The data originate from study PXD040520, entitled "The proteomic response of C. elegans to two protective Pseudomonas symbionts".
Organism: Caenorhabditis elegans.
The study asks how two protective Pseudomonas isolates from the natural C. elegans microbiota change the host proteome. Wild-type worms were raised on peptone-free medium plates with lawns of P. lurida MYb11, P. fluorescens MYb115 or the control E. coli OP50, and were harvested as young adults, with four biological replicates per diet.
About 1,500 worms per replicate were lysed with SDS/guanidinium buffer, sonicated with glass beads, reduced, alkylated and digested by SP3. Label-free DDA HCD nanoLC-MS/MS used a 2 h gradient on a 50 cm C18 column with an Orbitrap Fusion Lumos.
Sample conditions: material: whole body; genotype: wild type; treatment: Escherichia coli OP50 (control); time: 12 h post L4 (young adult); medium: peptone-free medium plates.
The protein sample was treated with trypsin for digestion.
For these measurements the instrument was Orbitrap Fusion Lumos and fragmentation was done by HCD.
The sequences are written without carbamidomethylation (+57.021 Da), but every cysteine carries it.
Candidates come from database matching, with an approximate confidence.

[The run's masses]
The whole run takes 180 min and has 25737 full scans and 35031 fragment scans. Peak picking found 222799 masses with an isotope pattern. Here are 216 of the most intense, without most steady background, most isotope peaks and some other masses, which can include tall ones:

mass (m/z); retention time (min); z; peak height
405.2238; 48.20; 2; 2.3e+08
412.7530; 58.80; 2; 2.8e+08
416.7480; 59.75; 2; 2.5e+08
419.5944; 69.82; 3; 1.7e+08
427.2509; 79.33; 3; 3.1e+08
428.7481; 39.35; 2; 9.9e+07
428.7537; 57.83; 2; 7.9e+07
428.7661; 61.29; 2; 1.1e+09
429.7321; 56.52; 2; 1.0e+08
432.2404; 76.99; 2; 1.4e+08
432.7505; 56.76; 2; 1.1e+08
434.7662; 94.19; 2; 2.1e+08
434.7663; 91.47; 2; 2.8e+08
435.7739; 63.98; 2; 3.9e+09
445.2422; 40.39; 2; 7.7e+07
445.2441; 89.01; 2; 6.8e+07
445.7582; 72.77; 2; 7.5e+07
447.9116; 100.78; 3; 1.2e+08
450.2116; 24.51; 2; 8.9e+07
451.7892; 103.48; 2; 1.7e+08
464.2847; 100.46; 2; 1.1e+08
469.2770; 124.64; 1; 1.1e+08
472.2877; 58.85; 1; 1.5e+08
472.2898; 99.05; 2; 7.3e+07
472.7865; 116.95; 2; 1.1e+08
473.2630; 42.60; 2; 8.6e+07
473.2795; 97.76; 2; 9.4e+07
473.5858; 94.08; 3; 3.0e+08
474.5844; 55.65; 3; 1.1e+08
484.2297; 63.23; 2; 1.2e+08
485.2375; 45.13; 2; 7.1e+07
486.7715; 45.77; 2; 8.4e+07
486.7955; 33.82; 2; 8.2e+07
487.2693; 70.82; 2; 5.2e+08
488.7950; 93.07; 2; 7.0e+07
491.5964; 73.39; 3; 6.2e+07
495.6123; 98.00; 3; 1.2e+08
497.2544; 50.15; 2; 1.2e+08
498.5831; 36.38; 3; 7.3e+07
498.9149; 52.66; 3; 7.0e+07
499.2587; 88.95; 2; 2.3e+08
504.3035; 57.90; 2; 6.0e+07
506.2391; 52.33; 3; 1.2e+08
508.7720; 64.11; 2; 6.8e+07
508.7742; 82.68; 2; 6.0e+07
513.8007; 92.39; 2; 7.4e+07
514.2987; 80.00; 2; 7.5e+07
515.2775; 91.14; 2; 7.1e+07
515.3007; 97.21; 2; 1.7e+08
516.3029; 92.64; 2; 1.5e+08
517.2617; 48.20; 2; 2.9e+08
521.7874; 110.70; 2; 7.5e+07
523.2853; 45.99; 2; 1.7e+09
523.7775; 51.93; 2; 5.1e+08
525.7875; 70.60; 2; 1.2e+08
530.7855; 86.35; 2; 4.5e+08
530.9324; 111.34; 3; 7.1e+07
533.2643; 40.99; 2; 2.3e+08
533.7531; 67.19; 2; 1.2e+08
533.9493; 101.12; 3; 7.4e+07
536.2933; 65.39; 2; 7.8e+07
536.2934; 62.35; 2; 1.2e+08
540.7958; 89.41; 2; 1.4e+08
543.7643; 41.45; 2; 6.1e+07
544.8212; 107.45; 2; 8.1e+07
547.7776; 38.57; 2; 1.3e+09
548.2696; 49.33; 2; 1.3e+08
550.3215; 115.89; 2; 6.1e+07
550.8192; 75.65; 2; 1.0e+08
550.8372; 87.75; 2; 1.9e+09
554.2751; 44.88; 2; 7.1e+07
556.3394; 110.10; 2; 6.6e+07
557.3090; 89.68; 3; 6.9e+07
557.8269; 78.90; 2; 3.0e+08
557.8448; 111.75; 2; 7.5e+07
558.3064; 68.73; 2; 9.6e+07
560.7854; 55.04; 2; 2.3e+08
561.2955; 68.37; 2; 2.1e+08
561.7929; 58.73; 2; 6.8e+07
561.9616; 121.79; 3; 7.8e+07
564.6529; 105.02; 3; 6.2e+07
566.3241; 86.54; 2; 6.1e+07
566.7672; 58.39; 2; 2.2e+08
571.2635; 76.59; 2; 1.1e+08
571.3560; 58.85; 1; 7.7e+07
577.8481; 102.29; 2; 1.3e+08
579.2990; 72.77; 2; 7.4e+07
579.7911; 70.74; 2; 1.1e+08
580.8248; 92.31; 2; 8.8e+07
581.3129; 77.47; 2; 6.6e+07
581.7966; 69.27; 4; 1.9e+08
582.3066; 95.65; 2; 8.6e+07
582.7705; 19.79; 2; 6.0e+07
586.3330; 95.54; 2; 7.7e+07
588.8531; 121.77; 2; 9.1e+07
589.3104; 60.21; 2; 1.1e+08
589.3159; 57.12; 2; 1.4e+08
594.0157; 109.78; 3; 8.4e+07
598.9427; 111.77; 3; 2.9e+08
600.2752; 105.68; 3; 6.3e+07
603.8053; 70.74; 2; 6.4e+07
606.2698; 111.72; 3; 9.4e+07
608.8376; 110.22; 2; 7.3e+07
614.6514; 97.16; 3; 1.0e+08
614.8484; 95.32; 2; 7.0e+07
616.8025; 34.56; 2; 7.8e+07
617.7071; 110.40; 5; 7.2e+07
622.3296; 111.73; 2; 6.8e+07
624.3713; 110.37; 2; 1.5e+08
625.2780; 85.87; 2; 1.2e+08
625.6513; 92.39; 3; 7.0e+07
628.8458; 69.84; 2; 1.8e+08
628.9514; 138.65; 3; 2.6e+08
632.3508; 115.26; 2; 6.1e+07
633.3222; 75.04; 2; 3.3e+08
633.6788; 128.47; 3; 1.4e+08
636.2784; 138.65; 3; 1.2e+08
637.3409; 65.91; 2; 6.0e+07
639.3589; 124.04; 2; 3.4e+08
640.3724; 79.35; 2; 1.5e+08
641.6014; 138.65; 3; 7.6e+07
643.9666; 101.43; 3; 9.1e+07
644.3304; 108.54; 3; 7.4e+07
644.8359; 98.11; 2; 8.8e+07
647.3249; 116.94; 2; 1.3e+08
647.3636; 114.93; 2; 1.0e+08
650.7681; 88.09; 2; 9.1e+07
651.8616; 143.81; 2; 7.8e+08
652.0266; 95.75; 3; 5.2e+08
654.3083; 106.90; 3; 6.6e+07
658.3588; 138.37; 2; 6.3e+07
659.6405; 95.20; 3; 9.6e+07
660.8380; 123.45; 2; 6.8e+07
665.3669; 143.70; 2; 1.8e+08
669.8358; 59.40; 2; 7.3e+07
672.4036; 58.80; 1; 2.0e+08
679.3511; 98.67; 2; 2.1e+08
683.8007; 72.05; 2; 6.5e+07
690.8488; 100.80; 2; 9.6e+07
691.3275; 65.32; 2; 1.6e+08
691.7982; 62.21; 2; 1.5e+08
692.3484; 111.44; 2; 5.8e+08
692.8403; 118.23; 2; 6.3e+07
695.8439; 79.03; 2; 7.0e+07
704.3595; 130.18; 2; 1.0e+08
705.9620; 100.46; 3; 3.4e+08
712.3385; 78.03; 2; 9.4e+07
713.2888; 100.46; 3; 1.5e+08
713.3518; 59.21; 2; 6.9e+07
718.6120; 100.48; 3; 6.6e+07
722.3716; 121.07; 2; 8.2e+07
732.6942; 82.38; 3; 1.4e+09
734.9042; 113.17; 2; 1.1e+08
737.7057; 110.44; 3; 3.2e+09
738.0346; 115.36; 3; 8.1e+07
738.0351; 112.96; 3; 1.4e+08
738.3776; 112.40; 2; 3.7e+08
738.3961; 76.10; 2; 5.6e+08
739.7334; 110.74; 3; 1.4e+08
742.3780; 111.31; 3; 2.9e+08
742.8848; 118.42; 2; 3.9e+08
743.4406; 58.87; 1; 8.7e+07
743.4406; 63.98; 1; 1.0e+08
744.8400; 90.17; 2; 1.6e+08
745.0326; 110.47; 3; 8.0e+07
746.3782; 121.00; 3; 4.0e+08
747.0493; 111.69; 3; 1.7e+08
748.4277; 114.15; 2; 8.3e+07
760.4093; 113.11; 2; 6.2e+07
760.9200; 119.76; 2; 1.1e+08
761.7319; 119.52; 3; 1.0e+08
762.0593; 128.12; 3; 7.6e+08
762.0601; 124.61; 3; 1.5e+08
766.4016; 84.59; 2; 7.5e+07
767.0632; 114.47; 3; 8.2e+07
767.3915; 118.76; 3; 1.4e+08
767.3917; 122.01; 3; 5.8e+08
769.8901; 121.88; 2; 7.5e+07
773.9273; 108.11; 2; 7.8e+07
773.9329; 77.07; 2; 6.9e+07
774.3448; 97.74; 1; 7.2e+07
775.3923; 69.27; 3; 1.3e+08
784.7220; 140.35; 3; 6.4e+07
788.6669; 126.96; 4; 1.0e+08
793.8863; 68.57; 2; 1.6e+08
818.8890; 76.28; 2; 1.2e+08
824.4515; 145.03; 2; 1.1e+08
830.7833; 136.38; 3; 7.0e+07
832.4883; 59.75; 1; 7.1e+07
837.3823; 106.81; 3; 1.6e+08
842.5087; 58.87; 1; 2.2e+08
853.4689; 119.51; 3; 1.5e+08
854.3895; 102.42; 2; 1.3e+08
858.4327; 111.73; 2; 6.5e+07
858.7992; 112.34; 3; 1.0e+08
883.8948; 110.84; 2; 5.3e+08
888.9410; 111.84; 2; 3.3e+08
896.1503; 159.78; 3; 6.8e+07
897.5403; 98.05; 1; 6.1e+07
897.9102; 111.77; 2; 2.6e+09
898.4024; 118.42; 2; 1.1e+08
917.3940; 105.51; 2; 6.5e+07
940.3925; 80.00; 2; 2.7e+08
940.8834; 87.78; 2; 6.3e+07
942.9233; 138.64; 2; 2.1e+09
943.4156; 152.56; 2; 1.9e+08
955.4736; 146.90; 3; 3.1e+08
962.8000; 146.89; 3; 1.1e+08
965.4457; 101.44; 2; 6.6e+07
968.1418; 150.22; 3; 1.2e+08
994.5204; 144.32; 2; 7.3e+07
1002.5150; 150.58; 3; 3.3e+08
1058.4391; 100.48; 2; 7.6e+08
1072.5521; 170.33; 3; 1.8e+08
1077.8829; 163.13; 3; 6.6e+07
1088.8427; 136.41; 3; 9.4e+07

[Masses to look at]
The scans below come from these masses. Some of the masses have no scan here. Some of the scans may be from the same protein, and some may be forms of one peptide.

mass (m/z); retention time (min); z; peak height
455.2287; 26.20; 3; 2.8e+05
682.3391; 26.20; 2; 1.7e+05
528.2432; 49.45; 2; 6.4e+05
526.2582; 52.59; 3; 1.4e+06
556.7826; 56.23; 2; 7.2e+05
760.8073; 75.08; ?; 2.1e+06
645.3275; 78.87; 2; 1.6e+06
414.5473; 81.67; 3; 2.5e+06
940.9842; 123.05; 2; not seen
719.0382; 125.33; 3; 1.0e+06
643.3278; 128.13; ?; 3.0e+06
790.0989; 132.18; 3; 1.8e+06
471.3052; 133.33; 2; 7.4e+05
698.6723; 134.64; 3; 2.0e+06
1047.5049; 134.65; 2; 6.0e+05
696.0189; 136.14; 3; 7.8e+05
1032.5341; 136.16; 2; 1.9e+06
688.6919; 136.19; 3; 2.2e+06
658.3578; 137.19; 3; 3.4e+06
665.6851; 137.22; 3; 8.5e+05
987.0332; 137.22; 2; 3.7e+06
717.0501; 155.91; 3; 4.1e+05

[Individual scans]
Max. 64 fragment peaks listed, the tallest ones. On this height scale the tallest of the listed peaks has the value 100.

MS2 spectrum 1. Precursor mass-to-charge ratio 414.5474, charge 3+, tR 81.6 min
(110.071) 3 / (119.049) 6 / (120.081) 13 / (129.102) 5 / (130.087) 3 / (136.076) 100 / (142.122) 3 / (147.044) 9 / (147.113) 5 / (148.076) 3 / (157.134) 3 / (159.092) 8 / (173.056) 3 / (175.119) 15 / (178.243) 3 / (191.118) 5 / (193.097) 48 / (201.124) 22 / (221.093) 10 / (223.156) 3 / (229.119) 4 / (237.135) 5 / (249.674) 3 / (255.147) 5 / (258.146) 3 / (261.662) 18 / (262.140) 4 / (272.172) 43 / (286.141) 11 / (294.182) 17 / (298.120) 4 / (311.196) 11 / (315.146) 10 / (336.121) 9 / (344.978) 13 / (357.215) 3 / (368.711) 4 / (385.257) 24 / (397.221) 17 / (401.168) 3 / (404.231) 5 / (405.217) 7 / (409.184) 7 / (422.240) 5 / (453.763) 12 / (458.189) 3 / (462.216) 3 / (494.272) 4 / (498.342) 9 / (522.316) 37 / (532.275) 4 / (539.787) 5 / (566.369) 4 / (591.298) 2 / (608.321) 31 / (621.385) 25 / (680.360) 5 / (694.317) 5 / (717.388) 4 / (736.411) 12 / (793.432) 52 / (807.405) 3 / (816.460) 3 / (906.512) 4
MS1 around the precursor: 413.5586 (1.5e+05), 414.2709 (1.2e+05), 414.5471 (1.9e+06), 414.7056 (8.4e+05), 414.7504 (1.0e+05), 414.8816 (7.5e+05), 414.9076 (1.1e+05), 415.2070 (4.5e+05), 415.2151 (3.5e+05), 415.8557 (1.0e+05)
Best match: YGDIGDVHIPR
How sure: 0.99
Source protein: Probable splicing factor, arginine/serine-rich 4 (rsp-4, Q09511)
Assigned peaks: 175.12 is y1 +R | 272.17 is y2 +P | 385.26 is y3 +I | 522.32 is y4 +H | 261.66 is y4++ | 621.39 is y5 +V | 311.20 is y5++ | 736.41 is y6 +D | 368.71 is y6++ | 793.43 is y7 +G | 397.22 is y7++ | 906.51 is y8 +I | 453.76 is y8++ | 539.79 is y10++ +GD | 221.09 is b2 +YG | 336.12 is b3 +D | 255.15 is y2-NH3 | 193.10 is a2 | 173.06 is internal GD | 201.12 is internal DI-CO | 229.12 is internal DI | 237.14 is internal VH | 286.14 is internal GDI | 401.17 is internal DIGD | 409.18 is internal GDVH | 110.07 is imm. H | 136.08 is imm. Y

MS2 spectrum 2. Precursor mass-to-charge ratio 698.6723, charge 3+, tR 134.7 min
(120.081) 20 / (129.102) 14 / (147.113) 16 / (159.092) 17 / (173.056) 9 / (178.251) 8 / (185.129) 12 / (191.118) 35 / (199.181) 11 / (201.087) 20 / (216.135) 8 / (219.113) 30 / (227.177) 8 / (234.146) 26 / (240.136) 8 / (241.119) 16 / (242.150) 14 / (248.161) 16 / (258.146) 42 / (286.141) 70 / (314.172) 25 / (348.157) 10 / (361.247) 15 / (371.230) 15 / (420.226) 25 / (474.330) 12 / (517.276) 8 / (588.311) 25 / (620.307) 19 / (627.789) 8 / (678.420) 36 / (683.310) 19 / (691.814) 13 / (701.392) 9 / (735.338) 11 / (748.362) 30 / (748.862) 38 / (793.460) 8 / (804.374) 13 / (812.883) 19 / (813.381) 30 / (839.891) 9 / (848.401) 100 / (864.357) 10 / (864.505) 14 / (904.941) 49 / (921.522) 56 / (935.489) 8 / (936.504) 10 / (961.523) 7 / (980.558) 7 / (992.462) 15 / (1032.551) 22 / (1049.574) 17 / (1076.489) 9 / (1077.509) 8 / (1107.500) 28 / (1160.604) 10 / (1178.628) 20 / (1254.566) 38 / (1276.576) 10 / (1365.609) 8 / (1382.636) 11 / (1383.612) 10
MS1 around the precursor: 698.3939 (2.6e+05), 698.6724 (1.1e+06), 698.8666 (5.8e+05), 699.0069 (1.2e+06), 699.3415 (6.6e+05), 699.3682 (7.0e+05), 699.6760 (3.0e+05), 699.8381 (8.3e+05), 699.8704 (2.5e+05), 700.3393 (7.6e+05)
Best match: N[+0.9840]GLIAELQFDKEDAEWSK
How sure: 0.95
Source protein: Vitellogenin-1 (vit-1, P55155)
Assigned peaks: 147.11 is y1 +K | 234.15 is y2 +S | 420.23 is y3 +W | 620.31 is y5 +AE | 735.34 is y6 +D | 992.46 is y8 +KE | 1107.50 is y9 +D | 1254.57 is y10 +F | 627.79 is y10++ | 1382.64 is y11 +Q | 691.81 is y11++ | 748.36 is y12++ +L | 812.88 is y13++ +E | 848.40 is y14++ +A | 904.94 is y15++ +I | 173.06 is b2 +N[+0.9840]G | 286.14 is b3 +L | 129.10 is y1-H2O | 216.14 is y2-H2O | 1365.61 is y11-NH3 | 683.31 is y11-NH3++ | 804.37 is y13-NH3++ | 839.89 is y14-NH3++ | 258.15 is a3 | 185.13 is internal IA | 199.18 is internal LI-CO | 201.09 is internal AE | 227.18 is internal LI | 242.15 is internal LQ | 314.17 is internal IAE | 120.08 is imm. F | 159.09 is imm. W | 748.86 is y12++ isotope | 813.38 is y13++ isotope

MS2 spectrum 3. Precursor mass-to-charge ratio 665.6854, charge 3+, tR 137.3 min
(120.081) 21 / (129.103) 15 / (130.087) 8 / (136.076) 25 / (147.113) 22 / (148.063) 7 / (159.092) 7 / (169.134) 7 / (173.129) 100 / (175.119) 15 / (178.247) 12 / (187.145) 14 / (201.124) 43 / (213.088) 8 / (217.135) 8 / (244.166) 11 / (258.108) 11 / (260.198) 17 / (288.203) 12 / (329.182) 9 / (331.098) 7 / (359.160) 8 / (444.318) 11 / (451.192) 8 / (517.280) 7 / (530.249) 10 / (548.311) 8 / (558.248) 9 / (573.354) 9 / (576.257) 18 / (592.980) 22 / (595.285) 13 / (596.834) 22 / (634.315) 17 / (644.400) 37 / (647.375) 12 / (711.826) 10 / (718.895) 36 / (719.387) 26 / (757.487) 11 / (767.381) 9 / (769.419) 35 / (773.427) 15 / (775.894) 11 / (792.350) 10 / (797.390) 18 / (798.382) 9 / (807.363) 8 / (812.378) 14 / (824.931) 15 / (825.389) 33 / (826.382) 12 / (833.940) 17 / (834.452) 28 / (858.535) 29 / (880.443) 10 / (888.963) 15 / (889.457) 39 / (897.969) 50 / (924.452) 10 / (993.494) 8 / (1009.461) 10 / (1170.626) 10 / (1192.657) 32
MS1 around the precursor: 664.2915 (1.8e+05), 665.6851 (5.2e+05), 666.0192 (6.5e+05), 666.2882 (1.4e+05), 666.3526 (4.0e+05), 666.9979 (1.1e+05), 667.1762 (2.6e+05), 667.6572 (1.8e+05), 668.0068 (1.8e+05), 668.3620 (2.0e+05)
Best match: unknown

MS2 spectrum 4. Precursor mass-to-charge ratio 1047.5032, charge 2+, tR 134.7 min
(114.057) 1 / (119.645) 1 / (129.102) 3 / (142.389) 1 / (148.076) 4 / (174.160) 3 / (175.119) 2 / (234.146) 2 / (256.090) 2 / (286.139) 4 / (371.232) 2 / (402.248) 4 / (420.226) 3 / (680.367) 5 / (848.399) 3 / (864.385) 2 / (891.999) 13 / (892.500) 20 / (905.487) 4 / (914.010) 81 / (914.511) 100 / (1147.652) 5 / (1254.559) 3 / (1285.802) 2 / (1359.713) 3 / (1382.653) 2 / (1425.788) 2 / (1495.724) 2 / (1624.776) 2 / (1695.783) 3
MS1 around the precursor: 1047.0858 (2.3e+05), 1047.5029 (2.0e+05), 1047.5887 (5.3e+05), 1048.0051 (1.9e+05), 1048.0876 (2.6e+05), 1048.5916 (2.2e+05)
The same neutral mass as scan 2, at another charge and at about the same time. The peaks in common include scan 2's b3, y2, y3, y10 and y14++.
Best match: N[+0.9840]GLIAELQFDKEDAEWSK
How sure: 0.90
Source protein: Vitellogenin-1 (vit-1, P55155)
Assigned peaks: 234.15 is y2 +SK | 420.23 is y3 +W | 864.39 is y7 | 1254.56 is y10 +FDK | 1495.72 is y12 +LQ | 1624.78 is y13 +E | 1695.78 is y14 +A | 848.40 is y14++ | 286.14 is b3 +N[+0.9840]GL | 129.10 is y1-H2O

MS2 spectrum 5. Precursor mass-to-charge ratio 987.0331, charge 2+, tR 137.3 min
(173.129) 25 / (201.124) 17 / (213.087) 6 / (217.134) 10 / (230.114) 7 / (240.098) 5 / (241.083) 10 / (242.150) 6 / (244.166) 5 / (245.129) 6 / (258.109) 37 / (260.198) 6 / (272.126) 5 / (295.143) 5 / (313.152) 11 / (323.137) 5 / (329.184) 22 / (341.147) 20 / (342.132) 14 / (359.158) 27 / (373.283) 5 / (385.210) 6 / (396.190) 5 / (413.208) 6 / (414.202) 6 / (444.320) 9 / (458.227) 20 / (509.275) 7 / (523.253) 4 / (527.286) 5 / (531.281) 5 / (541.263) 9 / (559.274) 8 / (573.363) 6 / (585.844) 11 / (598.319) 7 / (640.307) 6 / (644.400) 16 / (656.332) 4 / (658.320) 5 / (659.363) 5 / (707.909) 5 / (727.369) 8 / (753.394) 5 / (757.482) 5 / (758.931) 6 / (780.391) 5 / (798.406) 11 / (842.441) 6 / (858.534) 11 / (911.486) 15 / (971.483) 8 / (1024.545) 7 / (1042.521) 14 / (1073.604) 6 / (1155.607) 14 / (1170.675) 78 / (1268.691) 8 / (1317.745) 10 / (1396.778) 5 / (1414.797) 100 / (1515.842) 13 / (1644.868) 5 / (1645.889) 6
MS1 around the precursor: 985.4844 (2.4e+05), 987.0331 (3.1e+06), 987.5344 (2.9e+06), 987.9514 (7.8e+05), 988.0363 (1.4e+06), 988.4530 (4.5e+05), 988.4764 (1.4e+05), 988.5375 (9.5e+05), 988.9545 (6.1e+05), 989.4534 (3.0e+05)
Best match: SIQETPFPSQTIAEALIK
How sure: 0.99
Source protein: Vitellogenin-1 (vit-1, P55155)
Assigned peaks: 260.20 is y2 +IK | 373.28 is y3 +L | 444.32 is y4 +A | 573.36 is y5 +E | 644.40 is y6 +A | 757.48 is y7 +I | 858.53 is y8 +T | 1170.68 is y11 +PSQ | 585.84 is y11++ | 1317.75 is y12 +F | 1414.80 is y13 +P | 707.91 is y13++ | 1515.84 is y14 +T | 201.12 is b2 +SI | 329.18 is b3 +Q | 458.23 is b4 +E | 559.27 is b5 +T | 656.33 is b6 +P | 1396.78 is y13-H2O | 541.26 is b5-H2O | 173.13 is a2 | 531.28 is a5 | 217.13 is internal PF-CO | 230.11 is internal QT | 240.10 is internal QE-H2O | 242.15 is internal IQ | 245.13 is internal PF | 258.11 is internal QE | 272.13 is internal AEA | 295.14 is internal PSQ-H2O | 313.15 is internal PSQ | 341.15 is internal QET-H2O | 359.16 is internal QET | 385.21 is internal IAEA | 414.20 is internal PSQT | 527.29 is internal PSQTI | 598.32 is internal PSQTIA | 658.32 is internal PFPSQT

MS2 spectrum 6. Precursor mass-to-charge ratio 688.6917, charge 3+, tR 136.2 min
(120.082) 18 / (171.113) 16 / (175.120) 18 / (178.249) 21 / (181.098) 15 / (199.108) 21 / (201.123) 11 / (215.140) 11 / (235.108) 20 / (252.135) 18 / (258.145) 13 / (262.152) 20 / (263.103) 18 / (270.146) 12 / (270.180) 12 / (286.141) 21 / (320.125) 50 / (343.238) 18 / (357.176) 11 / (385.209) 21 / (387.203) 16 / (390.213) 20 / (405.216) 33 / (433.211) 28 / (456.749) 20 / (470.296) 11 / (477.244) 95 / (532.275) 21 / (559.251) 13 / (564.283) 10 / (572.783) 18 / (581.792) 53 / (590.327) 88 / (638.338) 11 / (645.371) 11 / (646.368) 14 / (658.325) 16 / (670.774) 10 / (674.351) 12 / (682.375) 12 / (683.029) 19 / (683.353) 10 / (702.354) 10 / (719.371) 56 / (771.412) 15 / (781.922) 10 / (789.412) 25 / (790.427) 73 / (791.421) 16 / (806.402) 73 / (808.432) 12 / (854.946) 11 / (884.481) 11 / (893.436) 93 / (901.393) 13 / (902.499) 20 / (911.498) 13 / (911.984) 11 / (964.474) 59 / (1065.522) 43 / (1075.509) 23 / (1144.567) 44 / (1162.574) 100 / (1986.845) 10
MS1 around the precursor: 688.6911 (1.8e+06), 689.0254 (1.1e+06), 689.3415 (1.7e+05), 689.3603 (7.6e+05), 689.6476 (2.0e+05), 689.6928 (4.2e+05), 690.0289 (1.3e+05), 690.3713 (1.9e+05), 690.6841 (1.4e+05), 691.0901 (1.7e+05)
Best match: FDGLVLSGLPTASSELSQSR
How sure: 0.99
Source protein: Vitellogenin-1 (vit-1, P55155)
Assigned peaks: 175.12 is y1 +R | 262.15 is y2 +S | 390.21 is y3 +Q | 477.24 is y4 +S | 590.33 is y5 +L | 719.37 is y6 +E | 806.40 is y7 +S | 893.44 is y8 +S | 964.47 is y9 +A | 1065.52 is y10 +T | 1162.57 is y11 +P | 581.79 is y11++ | 638.34 is y12++ +L | 263.10 is b2 +FD | 320.13 is b3 +G | 433.21 is b4 +L | 532.28 is b5 +V | 645.37 is b6 +L | 789.41 is b8 +SG | 902.50 is b9 +L | 702.35 is y6-NH3 | 1144.57 is y11-H2O | 572.78 is y11-H2O++ | 658.33 is y13-NH3++ | 771.41 is b8-H2O | 884.48 is b9-H2O | 235.11 is a2 | 405.22 is a4 | 171.11 is internal GL | 181.10 is internal PT-H2O | 199.11 is internal PT | 201.12 is internal LS | 252.14 is internal PTA-H2O | 258.15 is internal LSG | 270.15 is internal PTA | 286.14 is internal DGL | 357.18 is internal PTAS | 385.21 is internal DGLV | 120.08 is imm. F

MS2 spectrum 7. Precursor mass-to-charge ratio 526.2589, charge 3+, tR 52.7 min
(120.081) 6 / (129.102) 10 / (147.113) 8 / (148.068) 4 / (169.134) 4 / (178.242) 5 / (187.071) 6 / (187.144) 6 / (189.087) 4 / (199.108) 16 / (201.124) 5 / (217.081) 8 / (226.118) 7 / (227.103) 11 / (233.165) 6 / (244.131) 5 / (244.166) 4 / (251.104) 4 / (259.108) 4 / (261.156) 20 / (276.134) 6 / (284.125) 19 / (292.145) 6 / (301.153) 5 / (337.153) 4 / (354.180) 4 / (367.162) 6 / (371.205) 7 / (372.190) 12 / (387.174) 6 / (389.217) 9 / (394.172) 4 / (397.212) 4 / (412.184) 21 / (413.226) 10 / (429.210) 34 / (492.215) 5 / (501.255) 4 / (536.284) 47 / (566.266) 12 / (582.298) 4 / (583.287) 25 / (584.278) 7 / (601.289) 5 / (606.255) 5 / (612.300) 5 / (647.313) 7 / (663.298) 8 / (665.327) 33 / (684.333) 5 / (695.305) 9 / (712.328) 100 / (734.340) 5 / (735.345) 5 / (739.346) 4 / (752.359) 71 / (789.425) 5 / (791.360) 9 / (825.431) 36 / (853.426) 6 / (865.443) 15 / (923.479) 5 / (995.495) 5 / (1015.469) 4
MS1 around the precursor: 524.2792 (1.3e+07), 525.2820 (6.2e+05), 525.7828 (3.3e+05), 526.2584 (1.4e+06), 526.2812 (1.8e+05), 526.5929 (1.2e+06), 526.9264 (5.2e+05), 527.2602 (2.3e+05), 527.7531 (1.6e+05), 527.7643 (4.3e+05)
Best match: KGDQPGELSEFQNK
How sure: 0.99
Source protein: Complex I-B14.7 (nduf-11, Q17512)
Assigned peaks: 147.11 is y1 +K | 261.16 is y2 +N | 389.22 is y3 +Q | 536.28 is y4 +F | 665.33 is y5 +E | 752.36 is y6 +S | 865.44 is y7 +L | 301.15 is b3 +KGD | 429.21 is b4 +Q | 583.29 is b6 +PG | 292.15 is b6++ | 712.33 is b7 +E | 129.10 is y1-H2O | 244.13 is y2-NH3 | 371.21 is y3-H2O | 372.19 is y3-NH3 | 647.31 is y5-H2O | 284.13 is b3-NH3 | 412.18 is b4-NH3 | 695.31 is b7-NH3 | 684.33 is a7 | 187.07 is internal GE | 189.09 is internal SE-CO | 201.12 is internal LS | 217.08 is internal SE | 226.12 is internal QP | 276.13 is internal FQ | 397.21 is internal PGEL | 120.08 is imm. F

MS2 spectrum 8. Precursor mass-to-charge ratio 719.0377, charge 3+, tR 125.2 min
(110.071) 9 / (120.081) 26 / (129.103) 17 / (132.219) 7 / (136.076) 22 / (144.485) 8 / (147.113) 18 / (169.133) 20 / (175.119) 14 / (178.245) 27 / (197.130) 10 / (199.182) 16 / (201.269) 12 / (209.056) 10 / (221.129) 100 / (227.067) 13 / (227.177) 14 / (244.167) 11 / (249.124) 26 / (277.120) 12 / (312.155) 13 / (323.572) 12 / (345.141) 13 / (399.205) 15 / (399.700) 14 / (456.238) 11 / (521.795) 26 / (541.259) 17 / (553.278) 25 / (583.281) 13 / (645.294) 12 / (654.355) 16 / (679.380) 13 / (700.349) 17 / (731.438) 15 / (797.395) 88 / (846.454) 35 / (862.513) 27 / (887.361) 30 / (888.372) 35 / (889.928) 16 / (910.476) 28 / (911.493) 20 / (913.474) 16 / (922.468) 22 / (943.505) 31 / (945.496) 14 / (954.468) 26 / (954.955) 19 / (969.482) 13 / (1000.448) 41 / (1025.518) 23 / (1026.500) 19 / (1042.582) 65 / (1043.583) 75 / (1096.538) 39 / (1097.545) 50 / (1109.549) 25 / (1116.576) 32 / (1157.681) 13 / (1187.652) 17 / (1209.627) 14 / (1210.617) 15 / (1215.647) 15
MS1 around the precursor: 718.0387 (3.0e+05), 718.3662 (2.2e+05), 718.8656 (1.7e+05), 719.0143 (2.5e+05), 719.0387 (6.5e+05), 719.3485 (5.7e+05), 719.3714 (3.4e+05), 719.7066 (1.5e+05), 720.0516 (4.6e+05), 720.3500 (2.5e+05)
Best match: YKDMDYAILPVDTQLIEK
How sure: 0.90
Source protein: Vitellogenin-1 (vit-1, P55155)
Assigned peaks: 147.11 is y1 +K | 731.44 is y6 | 846.45 is y7 +D | 1042.58 is y9 +PV | 521.80 is y9++ | 887.36 is b7 | 1000.45 is b8 +I | 129.10 is y1-H2O | 136.08 is imm. Y | 1043.58 is y9 isotope

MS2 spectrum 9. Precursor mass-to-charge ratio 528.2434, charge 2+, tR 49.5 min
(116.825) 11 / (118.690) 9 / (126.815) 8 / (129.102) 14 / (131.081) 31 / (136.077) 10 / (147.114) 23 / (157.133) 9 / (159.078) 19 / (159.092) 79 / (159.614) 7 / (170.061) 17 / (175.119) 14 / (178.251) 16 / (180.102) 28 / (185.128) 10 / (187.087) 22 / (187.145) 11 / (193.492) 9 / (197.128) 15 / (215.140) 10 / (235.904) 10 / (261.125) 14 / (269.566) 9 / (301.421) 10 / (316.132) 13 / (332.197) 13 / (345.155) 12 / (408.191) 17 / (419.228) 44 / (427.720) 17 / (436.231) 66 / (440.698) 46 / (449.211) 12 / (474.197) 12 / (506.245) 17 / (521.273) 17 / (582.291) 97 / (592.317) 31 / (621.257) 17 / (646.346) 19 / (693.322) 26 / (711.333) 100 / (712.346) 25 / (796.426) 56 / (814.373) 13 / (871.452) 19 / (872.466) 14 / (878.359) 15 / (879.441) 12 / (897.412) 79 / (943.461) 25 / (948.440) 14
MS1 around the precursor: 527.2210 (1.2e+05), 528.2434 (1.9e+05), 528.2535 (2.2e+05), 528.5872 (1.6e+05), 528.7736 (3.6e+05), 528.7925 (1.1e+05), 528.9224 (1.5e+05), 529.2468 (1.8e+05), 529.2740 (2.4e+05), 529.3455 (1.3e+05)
Best match: SAWEYSGQK
How sure: 0.99
Source protein: Multifunctional fusion protein (alh-6, G5EC31)
Assigned peaks: 147.11 is y1 +K | 332.20 is y3 +GQ | 419.23 is y4 +S | 582.29 is y5 +Y | 711.33 is y6 +E | 897.41 is y7 +W | 449.21 is y7++ | 159.08 is b2 +SA | 345.16 is b3 +W | 474.20 is b4 +E | 129.10 is y1-H2O | 693.32 is y6-H2O | 440.70 is y7-NH3++ | 131.08 is a2 | 316.13 is internal WE | 136.08 is imm. Y | 159.09 is imm. W

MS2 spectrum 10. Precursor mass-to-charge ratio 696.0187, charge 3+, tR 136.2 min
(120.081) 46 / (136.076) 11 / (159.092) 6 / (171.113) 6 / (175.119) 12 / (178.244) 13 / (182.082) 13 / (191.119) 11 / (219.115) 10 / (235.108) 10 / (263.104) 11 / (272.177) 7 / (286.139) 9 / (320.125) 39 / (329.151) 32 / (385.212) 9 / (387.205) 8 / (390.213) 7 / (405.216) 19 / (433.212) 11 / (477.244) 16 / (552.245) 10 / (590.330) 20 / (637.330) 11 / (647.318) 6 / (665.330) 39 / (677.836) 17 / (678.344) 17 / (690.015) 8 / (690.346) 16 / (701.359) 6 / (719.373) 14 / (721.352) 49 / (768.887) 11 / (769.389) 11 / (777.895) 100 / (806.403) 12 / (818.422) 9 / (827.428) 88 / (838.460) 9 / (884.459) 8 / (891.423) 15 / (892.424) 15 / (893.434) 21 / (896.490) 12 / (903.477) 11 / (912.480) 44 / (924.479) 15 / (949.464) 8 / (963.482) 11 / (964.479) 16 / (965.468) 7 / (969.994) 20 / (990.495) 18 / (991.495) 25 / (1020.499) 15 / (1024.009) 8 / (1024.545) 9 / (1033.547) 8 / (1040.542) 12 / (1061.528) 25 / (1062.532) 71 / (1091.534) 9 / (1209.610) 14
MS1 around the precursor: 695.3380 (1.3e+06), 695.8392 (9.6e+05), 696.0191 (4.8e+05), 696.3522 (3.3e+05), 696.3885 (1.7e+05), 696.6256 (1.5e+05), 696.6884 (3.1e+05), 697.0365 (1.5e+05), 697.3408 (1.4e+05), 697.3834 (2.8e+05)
Best match: unidentified

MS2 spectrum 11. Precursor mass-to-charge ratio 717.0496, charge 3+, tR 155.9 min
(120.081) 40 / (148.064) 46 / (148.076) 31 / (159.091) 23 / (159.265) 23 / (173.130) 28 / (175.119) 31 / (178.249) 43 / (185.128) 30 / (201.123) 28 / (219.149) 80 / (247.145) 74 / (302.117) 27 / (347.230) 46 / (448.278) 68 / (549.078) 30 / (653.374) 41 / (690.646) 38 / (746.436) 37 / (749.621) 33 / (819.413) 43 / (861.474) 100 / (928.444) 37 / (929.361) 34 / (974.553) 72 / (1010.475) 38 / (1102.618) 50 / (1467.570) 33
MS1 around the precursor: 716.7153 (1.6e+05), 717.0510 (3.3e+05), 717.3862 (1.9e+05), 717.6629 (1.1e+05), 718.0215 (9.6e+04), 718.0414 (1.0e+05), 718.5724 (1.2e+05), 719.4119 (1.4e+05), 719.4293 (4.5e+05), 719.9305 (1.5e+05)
Best match: VFLSAWDVQQIDQAVTSLK with an M+1 precursor
How sure: 0.90
Source protein: GCS light chain (gclm-1, A9CZN9)
Assigned peaks: 347.23 is y3 +SLK | 448.28 is y4 +T | 746.44 is y7 +QAV | 861.47 is y8 +D | 974.55 is y9 +I | 1102.62 is y10 +Q | 247.15 is b2 +VF | 819.41 is b7 | 219.15 is a2 | 173.13 is internal LS-CO | 201.12 is internal LS | 302.12 is internal WD | 120.08 is imm. F | 159.09 is imm. W

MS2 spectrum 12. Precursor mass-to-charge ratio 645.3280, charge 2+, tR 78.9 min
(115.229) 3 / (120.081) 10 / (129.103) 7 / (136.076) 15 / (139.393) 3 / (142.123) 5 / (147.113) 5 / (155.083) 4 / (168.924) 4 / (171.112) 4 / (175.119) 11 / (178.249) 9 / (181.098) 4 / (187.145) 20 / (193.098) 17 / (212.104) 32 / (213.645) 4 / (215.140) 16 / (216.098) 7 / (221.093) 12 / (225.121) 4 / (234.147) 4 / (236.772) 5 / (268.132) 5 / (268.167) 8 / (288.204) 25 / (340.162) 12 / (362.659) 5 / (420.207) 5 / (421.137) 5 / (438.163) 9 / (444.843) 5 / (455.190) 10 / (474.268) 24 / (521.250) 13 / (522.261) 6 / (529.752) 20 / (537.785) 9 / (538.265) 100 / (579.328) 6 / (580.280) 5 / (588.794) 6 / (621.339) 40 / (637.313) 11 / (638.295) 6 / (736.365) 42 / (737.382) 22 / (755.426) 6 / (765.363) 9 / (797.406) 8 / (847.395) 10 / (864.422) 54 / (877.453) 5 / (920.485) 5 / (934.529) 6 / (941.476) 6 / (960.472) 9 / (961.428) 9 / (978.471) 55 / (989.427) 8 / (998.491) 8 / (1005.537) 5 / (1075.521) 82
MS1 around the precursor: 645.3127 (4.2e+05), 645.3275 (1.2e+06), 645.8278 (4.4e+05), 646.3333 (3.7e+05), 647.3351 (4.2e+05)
Best match: LTPNQDFGEIR
How sure: 0.99
Source protein: N-acyl-aliphatic-L-amino acid amidohydrolase (C10C5.4, Q17899)
Assigned peaks: 175.12 is y1 +R | 288.20 is y2 +I | 474.27 is y4 +GE | 621.34 is y5 +F | 736.37 is y6 +D | 864.42 is y7 +Q | 978.47 is y8 +N | 1075.52 is y9 +P | 538.27 is y9++ | 588.79 is y10++ +T | 215.14 is b2 +LT | 847.40 is y7-NH3 | 529.75 is y9-NH3++ | 580.28 is y10-NH3++ | 187.15 is a2 | 212.10 is internal PN | 340.16 is internal PNQ | 455.19 is internal PNQD | 120.08 is imm. F

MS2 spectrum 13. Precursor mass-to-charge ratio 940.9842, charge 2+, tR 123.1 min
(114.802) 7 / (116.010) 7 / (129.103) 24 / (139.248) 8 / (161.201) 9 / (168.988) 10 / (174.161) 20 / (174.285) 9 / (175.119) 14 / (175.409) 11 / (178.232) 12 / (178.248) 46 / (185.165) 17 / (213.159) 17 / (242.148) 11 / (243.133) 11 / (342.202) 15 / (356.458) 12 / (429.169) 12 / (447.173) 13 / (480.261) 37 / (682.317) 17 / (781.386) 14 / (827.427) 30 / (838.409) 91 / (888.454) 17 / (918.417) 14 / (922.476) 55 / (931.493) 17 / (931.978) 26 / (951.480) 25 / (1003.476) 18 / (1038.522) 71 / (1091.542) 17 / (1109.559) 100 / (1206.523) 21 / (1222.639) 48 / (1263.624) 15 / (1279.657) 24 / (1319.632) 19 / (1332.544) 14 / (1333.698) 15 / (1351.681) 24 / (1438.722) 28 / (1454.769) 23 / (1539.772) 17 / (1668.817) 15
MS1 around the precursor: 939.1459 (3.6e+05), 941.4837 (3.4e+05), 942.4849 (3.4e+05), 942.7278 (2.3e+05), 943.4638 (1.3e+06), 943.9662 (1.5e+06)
Best match: LVETSEIASIGVSDFSAR
How sure: 0.99
Source protein: GCS light chain (gclm-1, A9CZN9)
Assigned peaks: 175.12 is y1 +R | 480.26 is y4 +FSA | 682.32 is y6 +SD | 781.39 is y7 +V | 838.41 is y8 +G | 951.48 is y9 +I | 1038.52 is y10 +S | 1109.56 is y11 +A | 1222.64 is y12 +I | 1351.68 is y13 +E | 1438.72 is y14 +S | 1539.77 is y15 +T | 1668.82 is y16 +E | 213.16 is b2 +LV | 342.20 is b3 +E | 1091.54 is y11-H2O | 1333.70 is y13-H2O | 185.17 is a2 | 931.98 is parent-H2O++ | 243.13 is internal EI | 447.17 is internal ETSE

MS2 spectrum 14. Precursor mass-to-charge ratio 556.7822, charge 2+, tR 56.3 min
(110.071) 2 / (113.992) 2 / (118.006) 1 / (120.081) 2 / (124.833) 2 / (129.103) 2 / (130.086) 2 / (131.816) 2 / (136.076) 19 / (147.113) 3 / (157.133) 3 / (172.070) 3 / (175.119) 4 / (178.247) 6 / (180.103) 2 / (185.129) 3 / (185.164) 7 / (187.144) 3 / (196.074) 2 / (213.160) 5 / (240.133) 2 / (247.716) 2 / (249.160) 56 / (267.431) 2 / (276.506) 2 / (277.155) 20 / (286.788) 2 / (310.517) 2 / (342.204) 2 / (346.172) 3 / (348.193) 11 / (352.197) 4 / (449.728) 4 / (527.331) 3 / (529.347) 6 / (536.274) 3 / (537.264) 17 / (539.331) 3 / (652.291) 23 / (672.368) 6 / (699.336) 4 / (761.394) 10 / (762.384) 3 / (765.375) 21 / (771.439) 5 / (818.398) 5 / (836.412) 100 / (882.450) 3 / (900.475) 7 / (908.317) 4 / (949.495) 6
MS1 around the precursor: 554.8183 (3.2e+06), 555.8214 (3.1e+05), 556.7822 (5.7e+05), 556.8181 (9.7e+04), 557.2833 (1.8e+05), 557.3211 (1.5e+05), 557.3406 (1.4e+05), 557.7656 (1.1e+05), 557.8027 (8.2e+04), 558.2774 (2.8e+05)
Best match: YIALDSSSTR
How sure: 0.99
Source protein: WW domain-containing protein (tcer-1, Q95PX7)
Assigned peaks: 175.12 is y1 +R | 537.26 is y5 | 652.29 is y6 +D | 765.38 is y7 +L | 836.41 is y8 +A | 949.50 is y9 +I | 277.16 is b2 +YI | 348.19 is b3 +A | 346.17 is y3-NH3 | 818.40 is y8-H2O | 249.16 is a2 | 157.13 is internal IA-CO | 185.13 is internal IA | 136.08 is imm. Y

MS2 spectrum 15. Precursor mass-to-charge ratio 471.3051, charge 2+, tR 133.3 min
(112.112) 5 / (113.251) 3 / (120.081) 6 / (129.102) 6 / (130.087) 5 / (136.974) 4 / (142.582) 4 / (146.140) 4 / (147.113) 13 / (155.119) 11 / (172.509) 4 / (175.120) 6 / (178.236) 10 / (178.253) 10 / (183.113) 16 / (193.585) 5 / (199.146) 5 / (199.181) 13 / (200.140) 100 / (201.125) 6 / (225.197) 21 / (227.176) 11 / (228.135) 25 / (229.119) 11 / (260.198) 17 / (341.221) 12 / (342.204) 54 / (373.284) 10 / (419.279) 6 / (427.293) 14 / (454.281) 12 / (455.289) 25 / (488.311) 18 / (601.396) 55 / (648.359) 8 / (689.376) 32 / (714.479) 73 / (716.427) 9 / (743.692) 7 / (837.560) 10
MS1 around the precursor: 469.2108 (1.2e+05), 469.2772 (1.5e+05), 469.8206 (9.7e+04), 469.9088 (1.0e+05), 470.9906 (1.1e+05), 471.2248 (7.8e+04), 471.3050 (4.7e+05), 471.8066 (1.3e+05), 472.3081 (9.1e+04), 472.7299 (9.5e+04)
Best match: NLLIDLIK
How sure: 0.99
Source protein: WW domain-containing protein (tcer-1, Q95PX7)
Assigned peaks: 147.11 is y1 +K | 260.20 is y2 +I | 373.28 is y3 +L | 488.31 is y4 +D | 601.40 is y5 +I | 714.48 is y6 +L | 228.14 is b2 +NL | 341.22 is b3 +L | 129.10 is y1-H2O | 130.09 is y1-NH3 | 200.14 is a2 | 199.18 is internal LL-CO | 201.13 is internal ID-CO | 227.18 is internal LL | 229.12 is internal ID | 342.20 is internal LID | 455.29 is internal LLID

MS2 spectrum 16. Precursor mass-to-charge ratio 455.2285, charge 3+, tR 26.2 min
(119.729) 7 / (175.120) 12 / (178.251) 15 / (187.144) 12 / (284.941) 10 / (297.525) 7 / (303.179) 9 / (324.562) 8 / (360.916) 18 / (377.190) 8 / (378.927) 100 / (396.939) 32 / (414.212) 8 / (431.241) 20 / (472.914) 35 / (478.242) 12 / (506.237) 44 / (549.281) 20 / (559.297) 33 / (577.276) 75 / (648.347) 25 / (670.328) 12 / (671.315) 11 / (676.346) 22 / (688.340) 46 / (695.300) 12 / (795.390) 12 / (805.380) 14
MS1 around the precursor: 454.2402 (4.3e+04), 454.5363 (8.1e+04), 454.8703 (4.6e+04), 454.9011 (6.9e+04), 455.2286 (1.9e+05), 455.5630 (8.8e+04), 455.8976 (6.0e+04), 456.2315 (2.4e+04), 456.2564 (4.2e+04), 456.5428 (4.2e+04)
Best match: RGYEAVEQQQR
How sure: 0.99
Source protein: Vitellogenin-1 (vit-1, P55155)
Assigned peaks: 175.12 is y1 +R | 303.18 is y2 +Q | 431.24 is y3 +Q | 559.30 is y4 +Q | 688.34 is y5 +E | 377.19 is b3 +RGY | 506.24 is b4 +E | 577.28 is b5 +A | 676.35 is b6 +V | 805.38 is b7 +E | 414.21 is y3-NH3 | 670.33 is y5-H2O | 671.32 is y5-NH3 | 478.24 is a4 | 549.28 is a5 | 648.35 is a6

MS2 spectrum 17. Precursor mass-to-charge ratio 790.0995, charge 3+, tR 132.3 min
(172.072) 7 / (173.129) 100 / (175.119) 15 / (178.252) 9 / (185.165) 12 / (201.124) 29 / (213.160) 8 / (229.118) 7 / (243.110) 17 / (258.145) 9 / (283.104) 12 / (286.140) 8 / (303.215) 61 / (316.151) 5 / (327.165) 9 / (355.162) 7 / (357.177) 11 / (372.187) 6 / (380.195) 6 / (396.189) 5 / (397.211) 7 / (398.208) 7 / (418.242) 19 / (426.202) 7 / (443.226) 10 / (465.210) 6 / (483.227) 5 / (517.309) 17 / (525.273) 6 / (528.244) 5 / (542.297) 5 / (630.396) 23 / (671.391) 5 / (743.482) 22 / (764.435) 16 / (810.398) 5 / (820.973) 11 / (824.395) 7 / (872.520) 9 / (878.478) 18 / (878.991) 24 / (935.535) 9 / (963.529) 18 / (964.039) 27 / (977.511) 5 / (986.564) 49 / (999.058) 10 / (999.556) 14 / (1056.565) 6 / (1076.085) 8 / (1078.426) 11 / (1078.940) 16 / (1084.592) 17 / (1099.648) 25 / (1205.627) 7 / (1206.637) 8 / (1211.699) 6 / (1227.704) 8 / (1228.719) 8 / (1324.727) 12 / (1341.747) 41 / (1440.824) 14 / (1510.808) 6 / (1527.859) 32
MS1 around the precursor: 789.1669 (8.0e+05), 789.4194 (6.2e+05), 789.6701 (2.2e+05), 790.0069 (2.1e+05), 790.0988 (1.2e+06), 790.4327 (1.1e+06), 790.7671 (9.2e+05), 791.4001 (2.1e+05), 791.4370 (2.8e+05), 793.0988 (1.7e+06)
Best match: SIGNAGLDISVNQLNEIIVDKR
How sure: 0.99
Source protein: Vitellogenin-1 (vit-1, P55155)
Assigned peaks: 175.12 is y1 +R | 303.22 is y2 +K | 418.24 is y3 +D | 517.31 is y4 +V | 630.40 is y5 +I | 743.48 is y6 +I | 872.52 is y7 +E | 986.56 is y8 +N | 1099.65 is y9 +L | 1227.70 is y10 +Q | 1341.75 is y11 +N | 1440.82 is y12 +V | 1527.86 is y13 +S | 764.44 is y13++ | 820.97 is y14++ +I | 878.48 is y15++ +D | 963.53 is y17++ +GL | 999.06 is y18++ +A | 1084.59 is y20++ +GN | 201.12 is b2 +SI | 258.15 is b3 +G | 372.19 is b4 +N | 443.23 is b5 +A | 1324.73 is y11-NH3 | 1510.81 is y13-NH3 | 1076.09 is y20-NH3++ | 355.16 is b4-NH3 | 426.20 is b5-NH3 | 483.23 is b6-NH3 | 173.13 is a2 | 172.07 is internal GN | 185.17 is internal IV-CO | 213.16 is internal IV | 229.12 is internal LD | 243.11 is internal NQ | 286.14 is internal GLD | 316.15 is internal DIS | 357.18 is internal LNE | 964.04 is y17++ isotope | 999.56 is y18++ isotope

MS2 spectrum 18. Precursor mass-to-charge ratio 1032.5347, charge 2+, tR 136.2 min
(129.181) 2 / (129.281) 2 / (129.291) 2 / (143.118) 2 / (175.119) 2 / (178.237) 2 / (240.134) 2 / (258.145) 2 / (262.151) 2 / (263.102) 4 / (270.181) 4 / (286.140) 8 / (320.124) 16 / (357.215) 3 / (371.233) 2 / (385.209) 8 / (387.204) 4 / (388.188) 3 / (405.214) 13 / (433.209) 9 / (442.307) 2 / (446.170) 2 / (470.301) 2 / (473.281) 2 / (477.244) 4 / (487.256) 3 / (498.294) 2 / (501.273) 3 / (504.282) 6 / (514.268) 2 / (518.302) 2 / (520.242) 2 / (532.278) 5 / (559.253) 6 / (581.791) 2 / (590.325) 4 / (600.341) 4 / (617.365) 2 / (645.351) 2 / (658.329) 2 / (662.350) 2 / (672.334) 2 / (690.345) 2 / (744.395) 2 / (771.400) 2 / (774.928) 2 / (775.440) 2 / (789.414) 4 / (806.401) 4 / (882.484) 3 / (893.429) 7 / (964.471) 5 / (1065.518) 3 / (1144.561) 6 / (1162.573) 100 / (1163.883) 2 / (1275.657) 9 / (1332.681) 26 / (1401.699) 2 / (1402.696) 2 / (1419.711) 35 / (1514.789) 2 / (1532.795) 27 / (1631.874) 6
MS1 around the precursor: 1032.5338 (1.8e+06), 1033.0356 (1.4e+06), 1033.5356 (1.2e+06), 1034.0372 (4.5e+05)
Same neutral mass as scan 6, in a different charge state and at about the same time. Recurring here: scan 6's y4, y5, y7, y8, y9, y10, y11 and y11++.
Best match: FDGLVLSGLPTASSELSQSR
How sure: 0.99
Source protein: Vitellogenin-1 (vit-1, P55155)
Assigned peaks: 175.12 is y1 +R | 262.15 is y2 +S | 477.24 is y4 +SQ | 590.33 is y5 +L | 806.40 is y7 +SE | 893.43 is y8 +S | 964.47 is y9 +A | 1065.52 is y10 +T | 1162.57 is y11 +P | 581.79 is y11++ | 1275.66 is y12 +L | 1332.68 is y13 +G | 1419.71 is y14 +S | 1532.80 is y15 +L | 1631.87 is y16 +V | 263.10 is b2 +FD | 320.12 is b3 +G | 433.21 is b4 +L | 532.28 is b5 +V | 789.41 is b8 +LSG | 1144.56 is y11-H2O | 658.33 is y13-NH3++ | 1401.70 is y14-H2O | 1402.70 is y14-NH3 | 1514.79 is y15-H2O | 514.27 is b5-H2O | 771.40 is b8-H2O | 405.21 is a4 | 504.28 is a5 | 240.13 is internal LSG-H2O | 258.15 is internal LSG | 270.18 is internal GLV | 286.14 is internal DGL | 357.22 is internal VLSG | 371.23 is internal LSGL | 385.21 is internal DGLV

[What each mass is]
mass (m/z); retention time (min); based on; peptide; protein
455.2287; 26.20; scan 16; RGYEAVEQQQR; vit-1
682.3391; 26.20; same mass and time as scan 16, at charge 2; RGYEAVEQQQR; vit-1
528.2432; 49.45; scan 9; SAWEYSGQK; alh-6
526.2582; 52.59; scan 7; KGDQPGELSEFQNK; nduf-11
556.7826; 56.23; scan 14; YIALDSSSTR; tcer-1
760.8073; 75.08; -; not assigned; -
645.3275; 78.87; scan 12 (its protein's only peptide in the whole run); LTPNQDFGEIR; C10C5.4 (rests on one peptide)
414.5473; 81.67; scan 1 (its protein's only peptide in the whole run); YGDIGDVHIPR; rsp-4 (rests on one peptide)
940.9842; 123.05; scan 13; LVETSEIASIGVSDFSAR; gclm-1
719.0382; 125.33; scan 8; YKDMDYAILPVDTQLIEK; vit-1
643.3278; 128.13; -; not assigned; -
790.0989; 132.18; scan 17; SIGNAGLDISVNQLNEIIVDKR; vit-1
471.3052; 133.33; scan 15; NLLIDLIK; tcer-1
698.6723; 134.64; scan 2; N[+0.9840]GLIAELQFDKEDAEWSK; vit-1
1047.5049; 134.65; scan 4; N[+0.9840]GLIAELQFDKEDAEWSK; vit-1
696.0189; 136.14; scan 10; not assigned; -
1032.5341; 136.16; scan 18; FDGLVLSGLPTASSELSQSR; vit-1
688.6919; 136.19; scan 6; FDGLVLSGLPTASSELSQSR; vit-1
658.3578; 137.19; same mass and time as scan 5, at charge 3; SIQETPFPSQTIAEALIK; vit-1
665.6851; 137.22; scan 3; not assigned; -
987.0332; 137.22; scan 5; SIQETPFPSQTIAEALIK; vit-1
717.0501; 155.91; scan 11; VFLSAWDVQQIDQAVTSLK with an M+1 precursor; gclm-1

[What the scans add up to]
- Scans 2, 4, 5, 6, 8, 16, 17 and 18: 6 peptides of Vitellogenin-1 (vit-1, P55155). These scans cover residues 34-53, 117-134, 427-444, 516-537, 778-795 and 1558-1568 of its 1616 residues.
- Scans 11 and 13: 2 peptides of GCS light chain (gclm-1, A9CZN9). These scans cover residues 101-119 and 166-183 of its 290 residues.
- Scans 14 and 15: 2 peptides of WW domain-containing protein (tcer-1, Q95PX7). These scans cover residues 640-649 and 720-727 of its 914 residues.